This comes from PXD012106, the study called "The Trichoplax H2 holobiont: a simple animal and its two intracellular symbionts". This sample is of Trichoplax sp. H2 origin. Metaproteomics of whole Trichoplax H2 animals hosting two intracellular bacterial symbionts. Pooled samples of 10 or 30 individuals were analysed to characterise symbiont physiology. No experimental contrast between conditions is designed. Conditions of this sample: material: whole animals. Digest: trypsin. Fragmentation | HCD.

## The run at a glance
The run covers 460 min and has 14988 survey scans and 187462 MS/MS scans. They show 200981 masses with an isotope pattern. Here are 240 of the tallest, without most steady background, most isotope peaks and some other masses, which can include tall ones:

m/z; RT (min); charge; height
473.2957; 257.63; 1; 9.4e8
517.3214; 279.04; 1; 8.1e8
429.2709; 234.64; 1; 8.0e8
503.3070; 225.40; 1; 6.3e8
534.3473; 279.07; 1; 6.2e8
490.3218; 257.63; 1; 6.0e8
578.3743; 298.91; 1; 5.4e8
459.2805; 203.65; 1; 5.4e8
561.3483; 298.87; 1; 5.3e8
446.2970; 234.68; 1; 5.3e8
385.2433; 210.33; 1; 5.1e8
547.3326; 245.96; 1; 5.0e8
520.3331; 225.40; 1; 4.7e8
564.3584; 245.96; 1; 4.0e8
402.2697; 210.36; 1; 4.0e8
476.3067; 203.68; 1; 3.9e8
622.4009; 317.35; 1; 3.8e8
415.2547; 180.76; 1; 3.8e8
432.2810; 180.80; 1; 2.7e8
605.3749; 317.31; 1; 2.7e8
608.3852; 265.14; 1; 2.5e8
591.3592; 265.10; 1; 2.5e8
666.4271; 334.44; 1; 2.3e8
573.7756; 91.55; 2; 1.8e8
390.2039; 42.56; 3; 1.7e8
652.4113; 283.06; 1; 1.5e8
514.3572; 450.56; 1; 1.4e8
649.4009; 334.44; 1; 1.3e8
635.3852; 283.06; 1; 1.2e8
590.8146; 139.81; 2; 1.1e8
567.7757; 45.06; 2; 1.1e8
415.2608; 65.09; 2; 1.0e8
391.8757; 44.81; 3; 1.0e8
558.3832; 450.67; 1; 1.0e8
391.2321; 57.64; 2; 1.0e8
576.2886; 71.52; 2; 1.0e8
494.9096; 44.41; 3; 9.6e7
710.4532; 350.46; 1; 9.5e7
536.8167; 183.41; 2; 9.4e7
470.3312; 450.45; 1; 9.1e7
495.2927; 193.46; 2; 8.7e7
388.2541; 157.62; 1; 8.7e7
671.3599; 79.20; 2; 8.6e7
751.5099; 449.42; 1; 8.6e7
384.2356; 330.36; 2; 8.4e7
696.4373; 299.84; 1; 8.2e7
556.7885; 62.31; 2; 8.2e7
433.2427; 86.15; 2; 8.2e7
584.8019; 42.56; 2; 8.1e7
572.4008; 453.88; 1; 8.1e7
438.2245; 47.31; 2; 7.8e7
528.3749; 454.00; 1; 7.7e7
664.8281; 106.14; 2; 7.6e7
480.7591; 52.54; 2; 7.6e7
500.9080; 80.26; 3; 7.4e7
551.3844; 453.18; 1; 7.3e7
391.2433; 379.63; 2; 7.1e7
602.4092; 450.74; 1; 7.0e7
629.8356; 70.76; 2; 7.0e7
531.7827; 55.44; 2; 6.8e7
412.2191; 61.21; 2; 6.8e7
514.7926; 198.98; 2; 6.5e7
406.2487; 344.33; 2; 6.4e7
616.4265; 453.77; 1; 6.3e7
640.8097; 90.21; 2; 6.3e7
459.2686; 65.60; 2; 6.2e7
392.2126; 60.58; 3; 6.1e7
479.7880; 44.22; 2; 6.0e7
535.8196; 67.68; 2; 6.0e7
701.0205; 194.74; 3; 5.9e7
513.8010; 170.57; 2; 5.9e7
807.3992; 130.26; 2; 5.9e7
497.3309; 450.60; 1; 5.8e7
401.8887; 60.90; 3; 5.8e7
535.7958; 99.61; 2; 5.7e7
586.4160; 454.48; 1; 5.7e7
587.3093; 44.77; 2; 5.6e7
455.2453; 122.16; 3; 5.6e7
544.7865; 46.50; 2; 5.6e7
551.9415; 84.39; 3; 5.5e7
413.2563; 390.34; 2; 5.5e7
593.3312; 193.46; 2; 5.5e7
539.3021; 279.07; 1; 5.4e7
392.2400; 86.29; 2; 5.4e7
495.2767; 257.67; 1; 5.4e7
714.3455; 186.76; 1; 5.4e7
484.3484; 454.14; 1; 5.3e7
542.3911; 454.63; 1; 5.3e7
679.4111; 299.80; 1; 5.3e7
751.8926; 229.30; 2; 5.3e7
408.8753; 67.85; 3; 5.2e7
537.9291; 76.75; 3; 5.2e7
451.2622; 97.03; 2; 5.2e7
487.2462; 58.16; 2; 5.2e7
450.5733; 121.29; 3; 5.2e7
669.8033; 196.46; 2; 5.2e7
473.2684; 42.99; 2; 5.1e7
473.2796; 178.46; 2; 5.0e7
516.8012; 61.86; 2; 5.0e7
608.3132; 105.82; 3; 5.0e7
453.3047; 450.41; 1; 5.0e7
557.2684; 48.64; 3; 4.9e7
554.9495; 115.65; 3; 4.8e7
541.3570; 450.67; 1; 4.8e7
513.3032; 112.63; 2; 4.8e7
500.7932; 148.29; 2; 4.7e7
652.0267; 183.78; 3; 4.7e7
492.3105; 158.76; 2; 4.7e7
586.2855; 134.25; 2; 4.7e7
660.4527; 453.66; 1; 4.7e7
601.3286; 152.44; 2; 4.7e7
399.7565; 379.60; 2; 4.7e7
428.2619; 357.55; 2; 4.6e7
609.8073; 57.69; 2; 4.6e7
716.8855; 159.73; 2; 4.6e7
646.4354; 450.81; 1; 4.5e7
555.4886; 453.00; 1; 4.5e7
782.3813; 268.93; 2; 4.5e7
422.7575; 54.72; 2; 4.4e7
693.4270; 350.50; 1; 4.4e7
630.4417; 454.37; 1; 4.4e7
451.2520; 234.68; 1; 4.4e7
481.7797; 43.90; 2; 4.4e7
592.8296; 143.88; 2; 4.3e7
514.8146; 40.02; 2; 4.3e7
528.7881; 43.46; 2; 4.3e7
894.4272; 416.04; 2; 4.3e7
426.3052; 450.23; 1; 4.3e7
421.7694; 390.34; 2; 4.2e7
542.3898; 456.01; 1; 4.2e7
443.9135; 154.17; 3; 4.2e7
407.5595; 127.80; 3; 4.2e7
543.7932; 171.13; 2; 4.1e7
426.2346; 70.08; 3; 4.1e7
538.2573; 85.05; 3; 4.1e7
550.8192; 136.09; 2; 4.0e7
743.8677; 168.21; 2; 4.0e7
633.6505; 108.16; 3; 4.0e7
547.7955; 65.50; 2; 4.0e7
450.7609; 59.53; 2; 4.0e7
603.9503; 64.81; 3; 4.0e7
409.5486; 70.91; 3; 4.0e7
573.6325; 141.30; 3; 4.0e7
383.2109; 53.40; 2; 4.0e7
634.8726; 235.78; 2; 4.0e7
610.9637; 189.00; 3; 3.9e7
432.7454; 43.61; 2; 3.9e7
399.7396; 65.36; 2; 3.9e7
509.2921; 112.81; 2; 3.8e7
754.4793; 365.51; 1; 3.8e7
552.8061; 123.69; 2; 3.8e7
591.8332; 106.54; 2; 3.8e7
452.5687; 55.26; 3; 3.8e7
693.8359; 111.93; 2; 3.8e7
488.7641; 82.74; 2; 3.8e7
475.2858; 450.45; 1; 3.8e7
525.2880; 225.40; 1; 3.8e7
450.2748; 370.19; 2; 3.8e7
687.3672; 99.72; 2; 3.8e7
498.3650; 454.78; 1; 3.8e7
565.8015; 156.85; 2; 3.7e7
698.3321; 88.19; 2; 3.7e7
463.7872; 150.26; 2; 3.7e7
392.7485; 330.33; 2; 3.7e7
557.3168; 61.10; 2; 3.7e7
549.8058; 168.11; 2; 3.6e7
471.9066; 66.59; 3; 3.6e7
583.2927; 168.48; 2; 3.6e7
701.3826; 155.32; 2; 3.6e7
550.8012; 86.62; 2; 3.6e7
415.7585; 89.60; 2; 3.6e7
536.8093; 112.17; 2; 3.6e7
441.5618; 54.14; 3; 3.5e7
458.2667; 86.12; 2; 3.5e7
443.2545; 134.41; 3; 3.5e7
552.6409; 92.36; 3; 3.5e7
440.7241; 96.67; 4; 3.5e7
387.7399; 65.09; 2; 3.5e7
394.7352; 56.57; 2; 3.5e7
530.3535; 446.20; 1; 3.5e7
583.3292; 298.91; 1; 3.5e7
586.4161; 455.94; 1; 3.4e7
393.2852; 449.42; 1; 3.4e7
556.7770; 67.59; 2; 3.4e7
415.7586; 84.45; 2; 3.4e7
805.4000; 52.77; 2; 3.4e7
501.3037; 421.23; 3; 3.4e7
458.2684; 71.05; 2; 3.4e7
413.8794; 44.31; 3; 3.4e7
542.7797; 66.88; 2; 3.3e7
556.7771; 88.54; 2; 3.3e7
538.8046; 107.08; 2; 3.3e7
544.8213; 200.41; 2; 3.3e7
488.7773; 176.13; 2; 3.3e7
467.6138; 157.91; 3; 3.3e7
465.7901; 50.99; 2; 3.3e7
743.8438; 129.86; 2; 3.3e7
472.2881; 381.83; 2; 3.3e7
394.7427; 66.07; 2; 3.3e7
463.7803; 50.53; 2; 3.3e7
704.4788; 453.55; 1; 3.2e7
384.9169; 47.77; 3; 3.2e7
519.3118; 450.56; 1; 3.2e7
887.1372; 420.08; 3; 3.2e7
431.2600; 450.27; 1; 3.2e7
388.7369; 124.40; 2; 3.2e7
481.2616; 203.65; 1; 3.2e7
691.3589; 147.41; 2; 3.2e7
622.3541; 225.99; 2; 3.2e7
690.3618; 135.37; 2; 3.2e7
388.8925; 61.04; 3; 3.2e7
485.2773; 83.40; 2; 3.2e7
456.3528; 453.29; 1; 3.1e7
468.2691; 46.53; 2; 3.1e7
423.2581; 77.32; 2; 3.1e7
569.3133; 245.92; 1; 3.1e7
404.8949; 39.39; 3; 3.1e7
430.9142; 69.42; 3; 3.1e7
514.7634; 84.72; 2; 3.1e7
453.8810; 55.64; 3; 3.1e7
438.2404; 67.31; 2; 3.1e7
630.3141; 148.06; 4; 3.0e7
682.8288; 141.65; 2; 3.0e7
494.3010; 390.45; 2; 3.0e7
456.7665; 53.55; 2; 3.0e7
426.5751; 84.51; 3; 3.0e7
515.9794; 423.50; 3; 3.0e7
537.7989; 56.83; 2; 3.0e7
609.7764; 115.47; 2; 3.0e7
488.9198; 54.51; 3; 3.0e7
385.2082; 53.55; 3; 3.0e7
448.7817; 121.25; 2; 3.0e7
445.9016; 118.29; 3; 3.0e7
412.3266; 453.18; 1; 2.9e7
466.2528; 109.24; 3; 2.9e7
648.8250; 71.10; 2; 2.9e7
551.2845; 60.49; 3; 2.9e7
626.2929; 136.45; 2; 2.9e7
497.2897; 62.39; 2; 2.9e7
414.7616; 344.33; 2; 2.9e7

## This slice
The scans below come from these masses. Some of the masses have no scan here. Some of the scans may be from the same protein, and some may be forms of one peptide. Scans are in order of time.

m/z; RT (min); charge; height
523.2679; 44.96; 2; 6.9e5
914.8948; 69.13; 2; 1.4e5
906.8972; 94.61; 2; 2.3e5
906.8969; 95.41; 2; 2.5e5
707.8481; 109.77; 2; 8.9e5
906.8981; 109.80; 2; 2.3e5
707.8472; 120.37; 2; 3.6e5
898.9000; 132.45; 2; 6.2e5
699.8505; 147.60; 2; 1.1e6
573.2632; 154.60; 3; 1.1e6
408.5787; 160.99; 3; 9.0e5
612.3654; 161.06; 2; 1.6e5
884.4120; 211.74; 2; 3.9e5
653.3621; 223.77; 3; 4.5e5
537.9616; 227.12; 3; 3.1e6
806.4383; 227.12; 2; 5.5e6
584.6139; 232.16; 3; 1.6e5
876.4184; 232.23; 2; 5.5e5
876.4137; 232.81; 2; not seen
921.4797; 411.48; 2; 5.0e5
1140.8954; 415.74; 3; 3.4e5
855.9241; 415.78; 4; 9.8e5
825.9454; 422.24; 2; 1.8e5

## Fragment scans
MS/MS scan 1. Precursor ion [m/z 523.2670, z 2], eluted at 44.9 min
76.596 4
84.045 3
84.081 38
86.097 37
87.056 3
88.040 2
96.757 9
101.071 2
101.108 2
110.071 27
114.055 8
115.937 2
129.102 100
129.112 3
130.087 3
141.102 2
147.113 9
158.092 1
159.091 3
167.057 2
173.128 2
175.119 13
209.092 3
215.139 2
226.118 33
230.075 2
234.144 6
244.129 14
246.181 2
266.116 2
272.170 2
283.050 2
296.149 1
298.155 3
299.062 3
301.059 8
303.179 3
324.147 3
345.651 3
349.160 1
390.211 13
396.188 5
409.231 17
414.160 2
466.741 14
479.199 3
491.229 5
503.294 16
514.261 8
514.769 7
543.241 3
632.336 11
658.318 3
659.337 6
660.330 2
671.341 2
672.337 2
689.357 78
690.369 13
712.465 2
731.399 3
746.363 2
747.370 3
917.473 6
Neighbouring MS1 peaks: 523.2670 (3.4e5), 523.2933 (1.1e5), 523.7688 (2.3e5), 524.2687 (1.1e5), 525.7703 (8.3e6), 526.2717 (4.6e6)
Candidate peptides:
- [+42.0106]-ADKGEISQR | almost certain
Source protein: Band 7 domain-containing protein (TRIADDRAFT_63487, B3RKW0, Trichoplax adhaerens)
Ions assigned: {"84.05": "E-H2O immonium", "84.08": "K-NH3 immonium", "86.10": "L/I immonium", "88.04": "D immonium", "101.07": "Q immonium", "101.11": "K immonium", "114.06": "b(1)+", "129.11": "R immonium", "158.09": "y(1)-NH3+", "175.12": "y(1)+", "303.18": "y(2)+", "390.21": "y(3)+", "396.19": "b(4)-H2O+", "409.23": "y(7)++", "466.74": "y(8)++", "503.29": "y(4)+", "514.26": "prec-H2O++", "543.24": "b(5)+", "632.34": "y(5)+", "671.34": "y(6)-H2O+", "672.34": "y(6)-NH3+", "689.36": "y(6)+"}

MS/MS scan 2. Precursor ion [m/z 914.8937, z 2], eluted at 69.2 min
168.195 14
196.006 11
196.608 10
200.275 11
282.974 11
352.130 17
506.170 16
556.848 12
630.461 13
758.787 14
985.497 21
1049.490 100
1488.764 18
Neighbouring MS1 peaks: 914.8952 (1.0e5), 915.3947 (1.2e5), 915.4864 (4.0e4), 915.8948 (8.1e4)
Candidate peptides:
- GFM[+15.9949]GNEQPSQDQTM[+15.9949]VK | about even
Source protein: Band 7 domain-containing protein (TRIADDRAFT_63487, B3RKW0, Trichoplax adhaerens), if the peptide is right
Ions assigned: {"352.13": "b(3)+", "506.17": "b(5)-NH3+", "985.50": "y(9)-CH4SO+", "1049.49": "y(9)+"}

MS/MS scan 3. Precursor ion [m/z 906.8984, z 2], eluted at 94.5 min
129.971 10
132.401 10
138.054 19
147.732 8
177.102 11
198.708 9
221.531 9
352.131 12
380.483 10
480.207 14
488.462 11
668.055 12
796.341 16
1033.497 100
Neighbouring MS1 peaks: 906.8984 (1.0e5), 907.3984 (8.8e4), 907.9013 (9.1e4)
Candidate peptides:
- GFM[+15.9949]GNEQPSQDQTMVK | about even
Source protein: Band 7 domain-containing protein (TRIADDRAFT_63487, B3RKW0, Trichoplax adhaerens), if the peptide is right
Ions assigned: {"177.10": "a(2)+", "352.13": "b(3)+", "796.34": "y(14)-NH3++", "1033.50": "y(9)+"}

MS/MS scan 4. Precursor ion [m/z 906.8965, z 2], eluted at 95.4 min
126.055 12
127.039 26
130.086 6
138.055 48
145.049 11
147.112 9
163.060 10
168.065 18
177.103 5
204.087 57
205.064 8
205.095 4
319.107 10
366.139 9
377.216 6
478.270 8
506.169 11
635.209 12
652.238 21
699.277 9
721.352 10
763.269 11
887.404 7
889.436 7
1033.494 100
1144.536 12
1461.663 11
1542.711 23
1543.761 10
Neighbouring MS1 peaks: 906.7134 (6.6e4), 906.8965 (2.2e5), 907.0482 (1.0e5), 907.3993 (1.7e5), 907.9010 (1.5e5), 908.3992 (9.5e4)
Candidate peptides:
- GFM[+15.9949]GNEQPSQDQTMVK | almost certain
Source protein: Band 7 domain-containing protein (TRIADDRAFT_63487, B3RKW0, Trichoplax adhaerens)
Ions assigned: {"130.09": "y(1)-NH3+", "147.11": "y(1)+", "177.10": "a(2)+", "205.06": "M[+15.9949]G internal", "205.10": "b(2)+", "319.11": "M[+15.9949]GN internal", "377.22": "y(3)+", "478.27": "y(4)+", "506.17": "b(5)-NH3+", "635.21": "b(6)-NH3+", "652.24": "b(6)+", "721.35": "y(6)+", "763.27": "b(7)-NH3+", "1033.49": "y(9)+", "1144.54": "y(10)-NH3+", "1461.66": "y(13)+"}

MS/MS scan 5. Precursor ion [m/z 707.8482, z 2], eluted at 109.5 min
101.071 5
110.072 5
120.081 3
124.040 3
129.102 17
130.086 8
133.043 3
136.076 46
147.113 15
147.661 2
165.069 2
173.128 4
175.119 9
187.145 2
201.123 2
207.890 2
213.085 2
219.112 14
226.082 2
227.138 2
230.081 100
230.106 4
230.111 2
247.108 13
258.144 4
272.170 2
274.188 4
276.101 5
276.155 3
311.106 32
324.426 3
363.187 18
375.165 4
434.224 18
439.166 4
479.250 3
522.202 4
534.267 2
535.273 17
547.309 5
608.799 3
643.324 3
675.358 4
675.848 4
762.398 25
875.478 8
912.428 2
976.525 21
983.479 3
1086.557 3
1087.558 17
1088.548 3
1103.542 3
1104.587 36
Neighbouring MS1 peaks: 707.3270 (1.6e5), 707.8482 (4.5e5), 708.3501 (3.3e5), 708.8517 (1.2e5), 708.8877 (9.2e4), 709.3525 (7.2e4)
Candidate peptides:
- YM[+15.9949]QTLSQIASEK | almost certain
Source protein: Band 7 domain-containing protein (TRIADDRAFT_63487, B3RKW0, Trichoplax adhaerens)
Ions assigned: {"101.07": "Q immonium", "129.10": "y(1)-H2O+", "130.09": "y(1)-NH3+", "136.08": "Y immonium", "147.11": "y(1)+", "173.13": "LS-CO internal", "201.12": "LS internal", "247.11": "b(2)-CH4SO+", "258.14": "y(2)-H2O+", "276.10": "M[+15.9949]Q internal", "276.16": "y(2)+", "311.11": "b(2)+", "363.19": "y(3)+", "375.17": "b(3)-CH4SO+", "434.22": "y(4)+", "439.17": "b(3)+", "522.20": "b(4)-H2O+", "547.31": "y(5)+", "675.85": "prec-CH4SO++", "762.40": "y(7)+", "875.48": "y(8)+", "976.53": "y(9)+", "1087.56": "y(10)-NH3+", "1104.59": "y(10)+"}

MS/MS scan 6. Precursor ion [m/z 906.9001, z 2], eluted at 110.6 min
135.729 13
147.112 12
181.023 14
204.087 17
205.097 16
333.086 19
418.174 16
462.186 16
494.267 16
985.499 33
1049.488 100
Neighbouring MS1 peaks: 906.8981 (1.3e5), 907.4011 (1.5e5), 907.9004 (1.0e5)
Candidate peptides:
- GFMGNEQPSQDQTM[+15.9949]VK | highly likely
Source protein: Band 7 domain-containing protein (TRIADDRAFT_63487, B3RKW0, Trichoplax adhaerens)
Ions assigned: {"147.11": "y(1)+", "205.10": "b(2)+", "494.27": "y(4)+", "985.50": "y(9)-CH4SO+", "1049.49": "y(9)+"}

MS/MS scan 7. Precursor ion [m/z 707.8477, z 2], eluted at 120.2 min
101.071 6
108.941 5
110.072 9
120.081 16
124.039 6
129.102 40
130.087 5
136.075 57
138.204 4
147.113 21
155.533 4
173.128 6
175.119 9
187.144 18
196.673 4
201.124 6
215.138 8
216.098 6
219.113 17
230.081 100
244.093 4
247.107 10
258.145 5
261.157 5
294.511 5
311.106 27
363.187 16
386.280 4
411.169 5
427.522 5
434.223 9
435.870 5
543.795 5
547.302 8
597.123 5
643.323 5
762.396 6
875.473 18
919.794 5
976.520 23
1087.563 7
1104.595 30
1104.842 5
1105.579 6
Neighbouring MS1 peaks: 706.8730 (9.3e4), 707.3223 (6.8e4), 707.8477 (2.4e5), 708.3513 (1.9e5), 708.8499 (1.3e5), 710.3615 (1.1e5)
Same precursor as scan 5, but 11 min later. Recurring here: that scan's y(1)+, y(3)+, y(4)+, y(5)+, y(7)+, y(8)+, y(9)+ and y(10)+.
Candidate peptides:
- YM[+15.9949]QTLSQIASEK | almost certain
Source protein: Band 7 domain-containing protein (TRIADDRAFT_63487, B3RKW0, Trichoplax adhaerens)
Ions assigned: {"101.07": "Q immonium", "129.10": "y(1)-H2O+", "130.09": "y(1)-NH3+", "136.08": "Y immonium", "147.11": "y(1)+", "173.13": "LS-CO internal", "187.14": "TL-CO internal", "201.12": "LS internal", "215.14": "TL internal", "216.10": "SQ internal", "247.11": "b(2)-CH4SO+", "258.15": "y(2)-H2O+", "311.11": "b(2)+", "363.19": "y(3)+", "411.17": "a(3)+", "434.22": "y(4)+", "543.80": "y(10)-H2O++", "547.30": "y(5)+", "762.40": "y(7)+", "875.47": "y(8)+", "976.52": "y(9)+", "1087.56": "y(10)-NH3+", "1104.60": "y(10)+"}

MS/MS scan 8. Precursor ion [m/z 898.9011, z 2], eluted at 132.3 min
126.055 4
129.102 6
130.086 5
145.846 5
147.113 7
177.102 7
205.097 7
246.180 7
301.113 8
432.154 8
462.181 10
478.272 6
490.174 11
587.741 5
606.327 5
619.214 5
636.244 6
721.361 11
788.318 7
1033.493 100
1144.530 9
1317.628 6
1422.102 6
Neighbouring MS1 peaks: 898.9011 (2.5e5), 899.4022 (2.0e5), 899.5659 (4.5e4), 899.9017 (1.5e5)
Relative to scan 4, this peptide measures about 15.99 Da lighter. Recurring here: that scan's b(2)+, y(1)+, y(4)+ and y(9)+. Moved by the same mass: that scan's b(6)+ to 636.24.
Candidate peptides:
- GFMGNEQPSQDQTMVK | almost certain
Source protein: Band 7 domain-containing protein (TRIADDRAFT_63487, B3RKW0, Trichoplax adhaerens)
Ions assigned: {"129.10": "y(1)-H2O+", "130.09": "y(1)-NH3+", "147.11": "y(1)+", "177.10": "a(2)+", "205.10": "b(2)+", "246.18": "y(2)+", "301.11": "GNE internal", "432.15": "MGNE internal", "478.27": "y(4)+", "490.17": "b(5)-NH3+", "606.33": "y(5)+", "619.21": "b(6)-NH3+", "636.24": "b(6)+", "1033.49": "y(9)+", "1144.53": "y(10)-NH3+"}

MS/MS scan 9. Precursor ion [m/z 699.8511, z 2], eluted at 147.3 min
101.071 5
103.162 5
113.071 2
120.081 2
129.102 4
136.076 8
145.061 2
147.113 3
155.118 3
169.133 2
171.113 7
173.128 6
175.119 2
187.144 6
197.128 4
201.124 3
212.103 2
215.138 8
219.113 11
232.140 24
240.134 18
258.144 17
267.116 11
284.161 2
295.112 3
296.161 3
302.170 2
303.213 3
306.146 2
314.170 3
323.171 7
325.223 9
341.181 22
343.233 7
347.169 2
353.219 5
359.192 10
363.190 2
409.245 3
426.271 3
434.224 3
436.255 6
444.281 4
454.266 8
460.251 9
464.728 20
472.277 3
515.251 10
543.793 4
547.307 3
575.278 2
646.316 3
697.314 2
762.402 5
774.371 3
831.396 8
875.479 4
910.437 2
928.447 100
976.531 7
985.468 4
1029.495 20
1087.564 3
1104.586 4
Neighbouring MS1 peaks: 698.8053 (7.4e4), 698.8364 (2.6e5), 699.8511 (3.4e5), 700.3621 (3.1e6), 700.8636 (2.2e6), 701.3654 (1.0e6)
Against scan 7, the neutral mass is about 15.99 Da lighter. Recurring here: scan 7's y(1)+, y(3)+, y(4)+, y(5)+, y(7)+, y(8)+, y(9)+ and y(10)+. Moved by the same mass: that scan's b(2)+ to 295.11.
Candidate peptides:
- YMQTLSQIASEK | almost certain
Source protein: Band 7 domain-containing protein (TRIADDRAFT_63487, B3RKW0, Trichoplax adhaerens)
Ions assigned: {"101.07": "Q immonium", "129.10": "y(1)-H2O+", "136.08": "Y immonium", "147.11": "y(1)+", "258.14": "y(2)-H2O+", "267.12": "a(2)+", "295.11": "b(2)+", "363.19": "y(3)+", "434.22": "y(4)+", "543.79": "y(10)-H2O++", "547.31": "y(5)+", "762.40": "y(7)+", "875.48": "y(8)+", "976.53": "y(9)+", "1087.56": "y(10)-NH3+", "1104.59": "y(10)+"}

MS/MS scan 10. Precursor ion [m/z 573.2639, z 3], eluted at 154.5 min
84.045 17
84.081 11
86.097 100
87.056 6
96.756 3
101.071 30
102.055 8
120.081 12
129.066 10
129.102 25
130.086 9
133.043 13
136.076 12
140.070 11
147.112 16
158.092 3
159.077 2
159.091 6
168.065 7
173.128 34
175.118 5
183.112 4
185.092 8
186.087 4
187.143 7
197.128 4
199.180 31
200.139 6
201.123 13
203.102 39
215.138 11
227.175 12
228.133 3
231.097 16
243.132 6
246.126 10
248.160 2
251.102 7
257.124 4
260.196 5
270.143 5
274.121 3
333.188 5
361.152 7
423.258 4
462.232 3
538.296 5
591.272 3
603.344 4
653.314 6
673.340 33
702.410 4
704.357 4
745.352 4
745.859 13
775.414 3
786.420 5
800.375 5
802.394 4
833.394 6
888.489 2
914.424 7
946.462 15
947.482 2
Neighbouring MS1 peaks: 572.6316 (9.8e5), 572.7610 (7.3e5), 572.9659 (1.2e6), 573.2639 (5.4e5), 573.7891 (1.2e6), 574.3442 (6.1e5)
Candidate peptides:
- QDENEQKKETDEPK | less likely
- GC[+57.0215]EARFNHEHYGLK | less likely
Source protein: Sodium/calcium exchanger membrane region domain-containing protein (TRIADDRAFT_57950, B3S273, Trichoplax adhaerens), if the peptide is right
Ions assigned for the leading candidate: {"84.05": "E-H2O immonium", "84.08": "K-NH3 immonium", "87.06": "N immonium", "101.07": "a(1)+", "102.06": "E immonium", "129.10": "y(1)-H2O+", "130.09": "y(1)-NH3+", "147.11": "y(1)+", "673.34": "y(11)++"}
Likely also present: ILGQDDKIELEETGR, 3+, precursor 572.63. Ions: y(1)+ 175.12, b(2)+ 227.18, y(3)+ 333.19, y(4)+ 462.23, y(5)+ 591.27, y(6)+ 704.36, y(7)+ 833.39

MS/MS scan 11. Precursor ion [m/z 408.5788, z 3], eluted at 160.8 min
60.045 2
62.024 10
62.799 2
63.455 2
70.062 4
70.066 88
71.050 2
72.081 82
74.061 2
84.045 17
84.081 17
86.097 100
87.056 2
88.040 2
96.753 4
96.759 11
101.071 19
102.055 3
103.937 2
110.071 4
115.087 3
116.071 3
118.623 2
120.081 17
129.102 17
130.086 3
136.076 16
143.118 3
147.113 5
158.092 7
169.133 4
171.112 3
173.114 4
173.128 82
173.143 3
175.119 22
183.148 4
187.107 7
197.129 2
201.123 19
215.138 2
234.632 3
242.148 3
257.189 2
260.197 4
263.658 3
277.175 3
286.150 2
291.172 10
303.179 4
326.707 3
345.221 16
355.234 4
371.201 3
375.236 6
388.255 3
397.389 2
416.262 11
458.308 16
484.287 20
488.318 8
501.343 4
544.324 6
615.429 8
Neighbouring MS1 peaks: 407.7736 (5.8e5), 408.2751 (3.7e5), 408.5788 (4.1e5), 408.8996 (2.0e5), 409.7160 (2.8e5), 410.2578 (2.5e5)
Candidate peptides:
- DVRLPVQLQR | almost certain
Source protein: Band 7 domain-containing protein (TRIADDRAFT_63487, B3RKW0, Trichoplax adhaerens)
Ions assigned: {"70.07": "P immonium", "72.08": "V immonium", "84.05": "Q-NH3 immonium", "86.10": "L/I immonium", "88.04": "a(1)+", "101.07": "Q immonium", "158.09": "y(1)-NH3+", "169.13": "PV-CO internal", "175.12": "y(1)+", "187.11": "a(2)+", "197.13": "PV internal", "242.15": "QL internal", "286.15": "y(2)-NH3+", "291.17": "b(5)++", "303.18": "y(2)+", "371.20": "b(3)+", "416.26": "y(3)+", "484.29": "b(4)+", "544.32": "y(4)+"}

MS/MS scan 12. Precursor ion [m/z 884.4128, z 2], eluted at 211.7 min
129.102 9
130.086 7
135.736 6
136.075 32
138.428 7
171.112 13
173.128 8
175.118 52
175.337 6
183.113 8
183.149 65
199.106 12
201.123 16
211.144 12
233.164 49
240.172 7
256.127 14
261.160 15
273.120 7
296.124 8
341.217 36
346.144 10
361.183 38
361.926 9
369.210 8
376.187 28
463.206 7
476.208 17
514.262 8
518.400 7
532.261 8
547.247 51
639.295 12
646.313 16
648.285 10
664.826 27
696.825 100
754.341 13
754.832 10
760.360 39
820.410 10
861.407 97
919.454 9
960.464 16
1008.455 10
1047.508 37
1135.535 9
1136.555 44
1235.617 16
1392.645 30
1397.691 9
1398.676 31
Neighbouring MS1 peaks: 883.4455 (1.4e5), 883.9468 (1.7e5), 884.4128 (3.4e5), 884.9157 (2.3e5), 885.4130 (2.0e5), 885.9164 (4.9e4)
Candidate peptides:
- IFDPTM[+15.9949]SVTNVADADR | almost certain
Source protein: Band 7 domain-containing protein (TRIADDRAFT_63487, B3RKW0, Trichoplax adhaerens)
Ions assigned: {"171.11": "VA internal", "173.13": "VT-CO internal", "175.12": "y(1)+", "183.11": "VT-H2O internal", "199.11": "PT internal", "201.12": "VT internal", "233.16": "a(2)+", "261.16": "b(2)+", "273.12": "y(2)-NH3+", "346.14": "PTM[+15.9949] internal", "361.18": "y(3)+", "376.19": "b(3)+", "476.21": "y(4)+", "547.25": "y(5)+", "639.30": "y(12)-H2O++", "646.31": "y(6)+", "664.83": "y(13)-CH4SO++", "696.83": "y(13)++", "754.34": "y(14)++", "760.36": "y(7)+", "861.41": "y(8)+", "960.46": "y(9)+", "1047.51": "y(10)+", "1392.65": "y(13)+"}

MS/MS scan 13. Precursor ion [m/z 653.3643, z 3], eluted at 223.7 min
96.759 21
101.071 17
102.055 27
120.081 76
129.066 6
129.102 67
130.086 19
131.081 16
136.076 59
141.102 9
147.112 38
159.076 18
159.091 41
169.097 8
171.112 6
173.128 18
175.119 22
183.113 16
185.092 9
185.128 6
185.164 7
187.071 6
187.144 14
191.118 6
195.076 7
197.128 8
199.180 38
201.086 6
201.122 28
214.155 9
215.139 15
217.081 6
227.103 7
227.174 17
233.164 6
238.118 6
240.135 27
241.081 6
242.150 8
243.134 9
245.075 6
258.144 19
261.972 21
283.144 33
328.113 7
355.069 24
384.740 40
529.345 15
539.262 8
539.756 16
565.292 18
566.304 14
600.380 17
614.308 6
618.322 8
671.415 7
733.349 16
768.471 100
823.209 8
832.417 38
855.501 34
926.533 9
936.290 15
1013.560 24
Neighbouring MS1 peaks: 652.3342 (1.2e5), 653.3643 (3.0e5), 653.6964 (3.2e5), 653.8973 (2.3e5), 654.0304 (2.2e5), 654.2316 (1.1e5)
Candidate peptides:
- AFKEAADVISASPAALQLR | almost certain
Source protein: Band 7 domain-containing protein (TRIADDRAFT_63487, B3RKW0, Trichoplax adhaerens)
Ions assigned: {"101.07": "Q immonium", "102.06": "E immonium", "120.08": "F immonium", "175.12": "y(1)+", "191.12": "a(2)+", "240.14": "PAA internal", "384.74": "y(7)++", "529.35": "y(4)+", "600.38": "y(5)+", "618.32": "b(6)+", "671.42": "y(6)+", "733.35": "b(7)+", "768.47": "y(7)+", "832.42": "b(8)+", "855.50": "y(8)+", "926.53": "y(9)+", "1013.56": "y(10)+"}

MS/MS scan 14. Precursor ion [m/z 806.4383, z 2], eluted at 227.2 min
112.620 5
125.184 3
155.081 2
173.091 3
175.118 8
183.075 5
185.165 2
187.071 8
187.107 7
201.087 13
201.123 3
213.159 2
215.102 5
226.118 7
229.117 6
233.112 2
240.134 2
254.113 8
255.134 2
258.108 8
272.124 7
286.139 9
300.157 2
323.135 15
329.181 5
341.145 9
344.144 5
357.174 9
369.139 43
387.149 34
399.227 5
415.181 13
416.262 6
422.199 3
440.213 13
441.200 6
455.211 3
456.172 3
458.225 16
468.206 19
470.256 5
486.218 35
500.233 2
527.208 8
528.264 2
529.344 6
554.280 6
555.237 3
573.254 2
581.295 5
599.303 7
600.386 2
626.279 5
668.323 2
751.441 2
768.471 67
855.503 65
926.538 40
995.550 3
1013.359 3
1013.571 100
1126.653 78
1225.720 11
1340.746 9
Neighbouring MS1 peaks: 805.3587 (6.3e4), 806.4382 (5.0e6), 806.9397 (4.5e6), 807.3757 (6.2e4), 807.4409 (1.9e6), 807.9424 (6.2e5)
Against scan 13, this peptide measures about 346.21 Da lighter. The peaks in common include that scan's y(1)+, y(4)+, y(5)+, y(7)+, y(8)+, y(9)+ and y(10)+. Moved by the same mass: that scan's b(7)+ to 387.15 (b(4)+ here), b(8)+ to 486.22 (b(5)+ here).
Candidate peptides:
- EAADVISASPAALQLR | almost certain
Source protein: Band 7 domain-containing protein (TRIADDRAFT_63487, B3RKW0, Trichoplax adhaerens)
Ions assigned: {"173.09": "a(2)+", "175.12": "y(1)+", "183.08": "b(2)-H2O+", "185.17": "VI-CO internal", "187.07": "AD internal", "187.11": "DV-CO internal", "201.09": "b(2)+", "201.12": "IS internal", "213.16": "VI internal", "215.10": "DV internal", "240.13": "PAA internal", "254.11": "b(3)-H2O+", "258.11": "AAD internal", "272.12": "b(3)+", "286.14": "ADV internal", "357.17": "AADV internal", "369.14": "b(4)-H2O+", "387.15": "b(4)+", "416.26": "y(3)+", "458.23": "a(5)+", "468.21": "b(5)-H2O+", "486.22": "b(5)+", "529.34": "y(4)+", "581.30": "b(6)-H2O+", "599.30": "b(6)+", "600.39": "y(5)+", "668.32": "b(7)-H2O+", "751.44": "y(7)-NH3+", "768.47": "y(7)+", "855.50": "y(8)+", "926.54": "y(9)+", "1013.57": "y(10)+", "1126.65": "y(11)+", "1225.72": "y(12)+", "1340.75": "y(13)+"}

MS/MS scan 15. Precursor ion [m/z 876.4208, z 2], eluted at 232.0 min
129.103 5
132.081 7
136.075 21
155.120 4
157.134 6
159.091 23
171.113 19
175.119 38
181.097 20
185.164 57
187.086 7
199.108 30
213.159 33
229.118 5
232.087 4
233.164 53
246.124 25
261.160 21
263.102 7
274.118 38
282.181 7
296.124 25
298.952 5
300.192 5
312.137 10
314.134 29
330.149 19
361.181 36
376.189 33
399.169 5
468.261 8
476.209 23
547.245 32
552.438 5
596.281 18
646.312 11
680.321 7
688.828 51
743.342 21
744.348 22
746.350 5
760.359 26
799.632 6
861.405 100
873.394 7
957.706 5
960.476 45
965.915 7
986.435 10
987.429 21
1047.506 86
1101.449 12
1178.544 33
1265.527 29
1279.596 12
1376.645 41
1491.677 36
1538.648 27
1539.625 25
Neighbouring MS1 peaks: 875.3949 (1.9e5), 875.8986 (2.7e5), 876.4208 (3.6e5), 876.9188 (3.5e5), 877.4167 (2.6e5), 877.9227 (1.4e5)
Compared with scan 12, the neutral mass is about 15.98 Da lighter. Recurring here: that scan's y(3)+, y(4)+, y(5)+, y(6)+, y(7)+, y(8)+, y(9)+ and y(10)+. Shifted by that mass, divided by the ion's charge: scan 12's y(13)+ to 1376.65, y(13)++ to 688.83.
Candidate peptides:
- IFDPTMSVTNVADADR | almost certain
Source protein: Band 7 domain-containing protein (TRIADDRAFT_63487, B3RKW0, Trichoplax adhaerens)
Ions assigned: {"171.11": "VA internal", "175.12": "y(1)+", "181.10": "PT-H2O internal", "199.11": "PT internal", "233.16": "a(2)+", "261.16": "b(2)+", "263.10": "FD internal", "296.12": "DPT-H2O internal", "312.14": "PTM-H2O internal", "314.13": "DPT internal", "330.15": "PTM internal", "361.18": "y(3)+", "376.19": "b(3)+", "476.21": "y(4)+", "547.25": "y(5)+", "646.31": "y(6)+", "680.32": "y(13)-NH3++", "688.83": "y(13)++", "760.36": "y(7)+", "861.41": "y(8)+", "960.48": "y(9)+", "1047.51": "y(10)+", "1178.54": "y(11)+", "1279.60": "y(12)+", "1376.65": "y(13)+", "1491.68": "y(14)+"}
Likely also present: LVSWYDNEFGYSNR, 2+, precursor 875.40. Ions: b(2)+ 213.16, b(3)+ 300.19, y(5)+ 596.28, y(6)+ 743.34, y(8)+ 986.44

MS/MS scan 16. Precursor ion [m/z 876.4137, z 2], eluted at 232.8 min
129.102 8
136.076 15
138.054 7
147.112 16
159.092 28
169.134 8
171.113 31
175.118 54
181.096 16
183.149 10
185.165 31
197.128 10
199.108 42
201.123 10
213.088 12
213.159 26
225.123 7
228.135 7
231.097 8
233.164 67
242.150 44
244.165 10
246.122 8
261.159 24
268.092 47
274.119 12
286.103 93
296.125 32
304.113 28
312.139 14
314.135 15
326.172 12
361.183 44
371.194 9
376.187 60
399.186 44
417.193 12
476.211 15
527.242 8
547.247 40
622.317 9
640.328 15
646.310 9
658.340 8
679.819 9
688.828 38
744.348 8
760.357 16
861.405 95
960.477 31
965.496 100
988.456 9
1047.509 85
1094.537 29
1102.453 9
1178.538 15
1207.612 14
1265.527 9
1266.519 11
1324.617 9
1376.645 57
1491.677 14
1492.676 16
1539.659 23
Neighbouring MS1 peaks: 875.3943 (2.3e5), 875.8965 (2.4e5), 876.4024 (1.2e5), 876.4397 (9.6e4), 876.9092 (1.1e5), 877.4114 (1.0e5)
The same precursor as scan 15. Recurring here: that scan's y(7)+, y(8)+, y(9)+, y(10)+, y(11)+, y(13)+, y(13)++ and y(14)+.
Candidate peptides:
- IFDPTMSVTNVADADR | almost certain
Source protein: Band 7 domain-containing protein (TRIADDRAFT_63487, B3RKW0, Trichoplax adhaerens)
Ions assigned: {"171.11": "VA internal", "175.12": "y(1)+", "181.10": "PT-H2O internal", "199.11": "PT internal", "201.12": "VT internal", "213.09": "DP internal", "233.16": "a(2)+", "261.16": "b(2)+", "296.13": "DPT-H2O internal", "314.14": "DPT internal", "361.18": "y(3)+", "376.19": "b(3)+", "476.21": "y(4)+", "547.25": "y(5)+", "646.31": "y(6)+", "679.82": "y(13)-H2O++", "688.83": "y(13)++", "760.36": "y(7)+", "861.41": "y(8)+", "960.48": "y(9)+", "1047.51": "y(10)+", "1178.54": "y(11)+", "1376.65": "y(13)+", "1491.68": "y(14)+", "1492.68": "y(14)+ isotope"}
Likely also present: DSTIQLEPLDSAATYK, 2+, precursor 876.44. Ions: y(1)+ 147.11, b(3)+ 304.11, y(6)+ 640.33, b(6)+ 658.34, y(9)+ 965.50, y(10)+ 1094.54, y(11)+ 1207.61

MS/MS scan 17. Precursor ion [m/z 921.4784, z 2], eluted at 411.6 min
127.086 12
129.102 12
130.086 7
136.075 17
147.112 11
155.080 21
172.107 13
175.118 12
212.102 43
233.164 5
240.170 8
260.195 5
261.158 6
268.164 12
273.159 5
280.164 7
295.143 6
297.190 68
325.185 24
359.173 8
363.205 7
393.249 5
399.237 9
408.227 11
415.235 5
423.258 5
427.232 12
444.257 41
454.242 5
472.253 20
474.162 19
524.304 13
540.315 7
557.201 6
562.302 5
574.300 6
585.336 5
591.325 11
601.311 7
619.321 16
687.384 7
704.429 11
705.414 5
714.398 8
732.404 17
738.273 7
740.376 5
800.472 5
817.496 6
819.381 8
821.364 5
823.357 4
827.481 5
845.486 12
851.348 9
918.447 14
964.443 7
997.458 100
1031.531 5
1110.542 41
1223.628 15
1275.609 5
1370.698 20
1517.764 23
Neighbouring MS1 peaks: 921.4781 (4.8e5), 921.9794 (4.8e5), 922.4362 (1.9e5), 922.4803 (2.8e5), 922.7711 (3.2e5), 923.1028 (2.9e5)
Candidate peptides:
- GPGLFFILPC[+57.0215]TDTYIK | almost certain
Source protein: Band 7 domain-containing protein (TRIADDRAFT_63487, B3RKW0, Trichoplax adhaerens)
Ions assigned: {"127.09": "a(2)+", "129.10": "y(1)-H2O+", "130.09": "y(1)-NH3+", "136.08": "Y immonium", "147.11": "y(1)+", "155.08": "b(2)+", "212.10": "b(3)+", "233.16": "LF-CO internal", "260.20": "y(2)+", "261.16": "LF internal", "268.16": "PGL internal", "295.14": "FF internal", "297.19": "a(4)+", "325.19": "b(4)+", "408.23": "LFF internal", "415.24": "PGLF internal", "423.26": "y(3)+", "444.26": "a(5)+", "454.24": "b(5)-H2O+", "472.25": "b(5)+", "474.16": "PC[+57.0215]TD internal", "524.30": "y(4)+", "562.30": "PGLFF internal", "591.33": "a(6)+", "601.31": "b(6)-H2O+", "619.32": "b(6)+", "714.40": "b(7)-H2O+", "732.40": "b(7)+", "738.27": "PC[+57.0215]TDTY internal", "740.38": "y(6)+", "817.50": "a(8)+", "827.48": "b(8)-H2O+", "845.49": "b(8)+", "997.46": "y(8)+", "1110.54": "y(9)+", "1223.63": "y(10)+", "1370.70": "y(11)+", "1517.76": "y(12)+"}
Likely also present: AGAHGQNANVAQEELDEIVDSIEAER, 3+, precursor 922.44. Ions: y(1)+ 175.12, y(7)+ 819.38, b(9)+ 821.36, y(8)+ 918.45, y(9)+ 1031.53

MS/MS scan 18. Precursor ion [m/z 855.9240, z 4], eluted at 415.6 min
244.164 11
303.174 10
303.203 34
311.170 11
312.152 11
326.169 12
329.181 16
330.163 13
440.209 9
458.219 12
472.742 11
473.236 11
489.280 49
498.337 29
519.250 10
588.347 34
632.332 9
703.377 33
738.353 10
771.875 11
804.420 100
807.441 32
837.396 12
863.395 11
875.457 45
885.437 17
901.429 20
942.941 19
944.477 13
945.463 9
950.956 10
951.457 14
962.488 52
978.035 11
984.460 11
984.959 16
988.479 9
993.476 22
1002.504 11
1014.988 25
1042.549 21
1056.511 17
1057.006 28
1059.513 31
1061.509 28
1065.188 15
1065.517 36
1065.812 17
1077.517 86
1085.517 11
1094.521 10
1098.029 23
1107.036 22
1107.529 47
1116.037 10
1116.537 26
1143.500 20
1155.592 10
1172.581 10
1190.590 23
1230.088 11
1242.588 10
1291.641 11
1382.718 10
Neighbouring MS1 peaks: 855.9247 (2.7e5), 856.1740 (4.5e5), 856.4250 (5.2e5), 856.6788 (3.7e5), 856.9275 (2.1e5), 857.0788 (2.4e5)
Candidate peptides:
- NLTEVLADREQISHYMQTTLDSATDVWGVK | almost certain
Source protein: Band 7 domain-containing protein (TRIADDRAFT_63487, B3RKW0, Trichoplax adhaerens)
Ions assigned: {"303.20": "y(3)+", "311.17": "b(3)-H2O+", "312.15": "b(3)-NH3+", "329.18": "b(3)+", "330.16": "TEV internal", "440.21": "b(4)-H2O+", "458.22": "b(4)+", "472.74": "y(9)-H2O++", "473.24": "y(9)-NH3++", "489.28": "y(4)+", "588.35": "y(5)+", "703.38": "y(6)+", "804.42": "y(7)+", "875.46": "y(8)+", "885.44": "b(15)++", "944.48": "y(9)-H2O+", "945.46": "y(9)-NH3+", "950.96": "b(16)++", "951.46": "b(16)++ isotope", "962.49": "y(9)+", "988.48": "y(26)+++", "1014.99": "b(17)++", "1056.51": "b(18)-H2O++", "1057.01": "b(18)-NH3++", "1059.51": "y(10)-H2O+", "1065.19": "y(28)+++", "1065.52": "b(18)++", "1077.52": "y(10)+", "1107.04": "b(19)-H2O++", "1107.53": "b(19)-NH3++", "1116.04": "b(19)++", "1116.54": "b(19)++ isotope", "1172.58": "b(20)++", "1190.59": "y(11)+", "1230.09": "b(21)++", "1291.64": "y(12)+", "1382.72": "b(12)+"}

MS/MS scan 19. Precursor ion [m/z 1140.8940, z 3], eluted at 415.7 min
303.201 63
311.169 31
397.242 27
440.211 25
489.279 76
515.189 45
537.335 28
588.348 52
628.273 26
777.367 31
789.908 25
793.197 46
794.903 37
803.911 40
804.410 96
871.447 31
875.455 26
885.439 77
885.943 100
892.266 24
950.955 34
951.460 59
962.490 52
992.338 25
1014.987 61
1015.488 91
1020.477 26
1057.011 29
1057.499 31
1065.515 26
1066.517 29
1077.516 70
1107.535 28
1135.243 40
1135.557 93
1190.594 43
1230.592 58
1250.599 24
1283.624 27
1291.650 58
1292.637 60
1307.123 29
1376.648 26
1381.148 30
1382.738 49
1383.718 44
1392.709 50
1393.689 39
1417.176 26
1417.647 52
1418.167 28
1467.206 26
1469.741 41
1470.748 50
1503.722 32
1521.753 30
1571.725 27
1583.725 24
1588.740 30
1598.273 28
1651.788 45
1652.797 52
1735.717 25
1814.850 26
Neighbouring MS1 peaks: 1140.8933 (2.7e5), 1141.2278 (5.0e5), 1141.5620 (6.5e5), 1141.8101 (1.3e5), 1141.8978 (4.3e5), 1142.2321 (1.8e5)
Same neutral mass as scan 18, in a different charge state and at about the same time. Shared peaks include scan 18's y(4)+, y(5)+, y(7)+, y(8)+, y(9)+, y(10)+, y(11)+ and y(12)+.
Candidate peptides:
- NLTEVLADREQISHYMQTTLDSATDVWGVK | almost certain
Source protein: Band 7 domain-containing protein (TRIADDRAFT_63487, B3RKW0, Trichoplax adhaerens)
Ions assigned: {"303.20": "y(3)+", "311.17": "b(3)-H2O+", "440.21": "b(4)-H2O+", "489.28": "y(4)+", "588.35": "y(5)+", "794.90": "b(14)-H2O++", "803.91": "b(14)++", "804.41": "y(7)+", "875.46": "y(8)+", "885.44": "b(15)++", "885.94": "b(15)++ isotope", "950.96": "b(16)++", "951.46": "b(16)++ isotope", "962.49": "y(9)+", "1014.99": "b(17)++", "1015.49": "b(17)++ isotope", "1057.01": "b(18)-NH3++", "1065.52": "b(18)++", "1077.52": "y(10)+", "1107.54": "b(19)-NH3++", "1190.59": "y(11)+", "1291.65": "y(12)+", "1382.74": "b(12)+", "1392.71": "y(13)+", "1417.18": "b(25)++", "1469.74": "b(13)+", "1470.75": "b(13)+ isotope", "1503.72": "y(14)-NH3+", "1588.74": "y(28)-NH3++", "1651.79": "y(15)+", "1652.80": "y(15)+ isotope", "1814.85": "y(16)+"}

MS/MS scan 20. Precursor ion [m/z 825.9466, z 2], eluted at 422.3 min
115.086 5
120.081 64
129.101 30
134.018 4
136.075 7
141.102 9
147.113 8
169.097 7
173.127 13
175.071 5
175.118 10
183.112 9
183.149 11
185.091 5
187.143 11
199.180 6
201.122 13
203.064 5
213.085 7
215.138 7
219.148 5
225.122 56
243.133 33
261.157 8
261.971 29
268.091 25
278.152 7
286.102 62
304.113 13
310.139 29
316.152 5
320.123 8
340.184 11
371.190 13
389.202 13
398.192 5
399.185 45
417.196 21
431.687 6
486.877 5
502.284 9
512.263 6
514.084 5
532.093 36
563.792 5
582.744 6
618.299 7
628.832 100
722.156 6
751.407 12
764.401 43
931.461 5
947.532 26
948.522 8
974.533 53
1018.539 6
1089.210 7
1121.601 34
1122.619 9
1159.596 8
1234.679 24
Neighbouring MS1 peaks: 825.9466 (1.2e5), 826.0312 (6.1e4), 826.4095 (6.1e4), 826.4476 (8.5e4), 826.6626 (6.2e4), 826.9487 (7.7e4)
Candidate peptides:
- N[+0.9840]STIIFPLPIEFMK | almost certain
Source protein: Band 7 domain-containing protein (TRIADDRAFT_63487, B3RKW0, Trichoplax adhaerens)
Ions assigned: {"120.08": "F immonium", "129.10": "y(1)-H2O+", "147.11": "y(1)+", "175.07": "a(2)+", "203.06": "b(2)+", "278.15": "y(2)+", "286.10": "b(3)-H2O+", "304.11": "b(3)+", "340.18": "PIE internal", "389.20": "a(4)+", "399.19": "b(4)-H2O+", "417.20": "b(4)+", "512.26": "b(5)-H2O+", "764.40": "y(6)+", "974.53": "y(8)+", "1121.60": "y(9)+", "1234.68": "y(10)+"}

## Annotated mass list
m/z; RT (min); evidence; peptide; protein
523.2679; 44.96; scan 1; [+42.0106]-ADKGEISQR; Band 7 domain-containing protein (B3RKW0)
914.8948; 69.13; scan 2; GFM[+15.9949]GNEQPSQDQTM[+15.9949]VK (uncertain); Band 7 domain-containing protein (B3RKW0), if the peptide is right
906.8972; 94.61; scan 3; GFM[+15.9949]GNEQPSQDQTMVK (uncertain); Band 7 domain-containing protein (B3RKW0), if the peptide is right
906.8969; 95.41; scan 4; GFM[+15.9949]GNEQPSQDQTMVK; Band 7 domain-containing protein (B3RKW0)
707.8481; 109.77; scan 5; YM[+15.9949]QTLSQIASEK; Band 7 domain-containing protein (B3RKW0)
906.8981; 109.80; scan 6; GFMGNEQPSQDQTM[+15.9949]VK; Band 7 domain-containing protein (B3RKW0)
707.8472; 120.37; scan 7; YM[+15.9949]QTLSQIASEK; Band 7 domain-containing protein (B3RKW0)
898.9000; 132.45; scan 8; GFMGNEQPSQDQTMVK; Band 7 domain-containing protein (B3RKW0)
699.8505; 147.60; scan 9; YMQTLSQIASEK; Band 7 domain-containing protein (B3RKW0)
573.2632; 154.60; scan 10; QDENEQKKETDEPK (only a guess); Sodium/calcium exchanger membrane region domain-containing protein (B3S273), if the peptide is right
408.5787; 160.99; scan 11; DVRLPVQLQR; Band 7 domain-containing protein (B3RKW0)
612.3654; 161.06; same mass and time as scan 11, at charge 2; DVRLPVQLQR; Band 7 domain-containing protein (B3RKW0)
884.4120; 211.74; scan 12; IFDPTM[+15.9949]SVTNVADADR; Band 7 domain-containing protein (B3RKW0)
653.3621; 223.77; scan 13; AFKEAADVISASPAALQLR; Band 7 domain-containing protein (B3RKW0)
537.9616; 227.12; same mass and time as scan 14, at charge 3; EAADVISASPAALQLR; Band 7 domain-containing protein (B3RKW0)
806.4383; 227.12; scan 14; EAADVISASPAALQLR; Band 7 domain-containing protein (B3RKW0)
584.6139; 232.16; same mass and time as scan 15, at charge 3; IFDPTMSVTNVADADR; Band 7 domain-containing protein (B3RKW0)
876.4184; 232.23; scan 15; IFDPTMSVTNVADADR; Band 7 domain-containing protein (B3RKW0)
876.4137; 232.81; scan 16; IFDPTMSVTNVADADR; Band 7 domain-containing protein (B3RKW0)
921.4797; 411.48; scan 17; GPGLFFILPC[+57.0215]TDTYIK; Band 7 domain-containing protein (B3RKW0)
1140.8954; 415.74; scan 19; NLTEVLADREQISHYMQTTLDSATDVWGVK; Band 7 domain-containing protein (B3RKW0)
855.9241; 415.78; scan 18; NLTEVLADREQISHYMQTTLDSATDVWGVK; Band 7 domain-containing protein (B3RKW0)
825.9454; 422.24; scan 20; N[+0.9840]STIIFPLPIEFMK; Band 7 domain-containing protein (B3RKW0)

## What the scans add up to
- Scans 1, 4, 5, 6, 7, 8, 9, 11, 12, 13, 14, 15, 16, 17, 18, 19 and 20: 10 peptides of Band 7 domain-containing protein (TRIADDRAFT_63487, B3RKW0, Trichoplax adhaerens). These scans cover residues 2-10, 82-97, 130-145, 163-192, 200-209 and 237-297 of its 304 residues. Scans 2 and 3 may belong here too.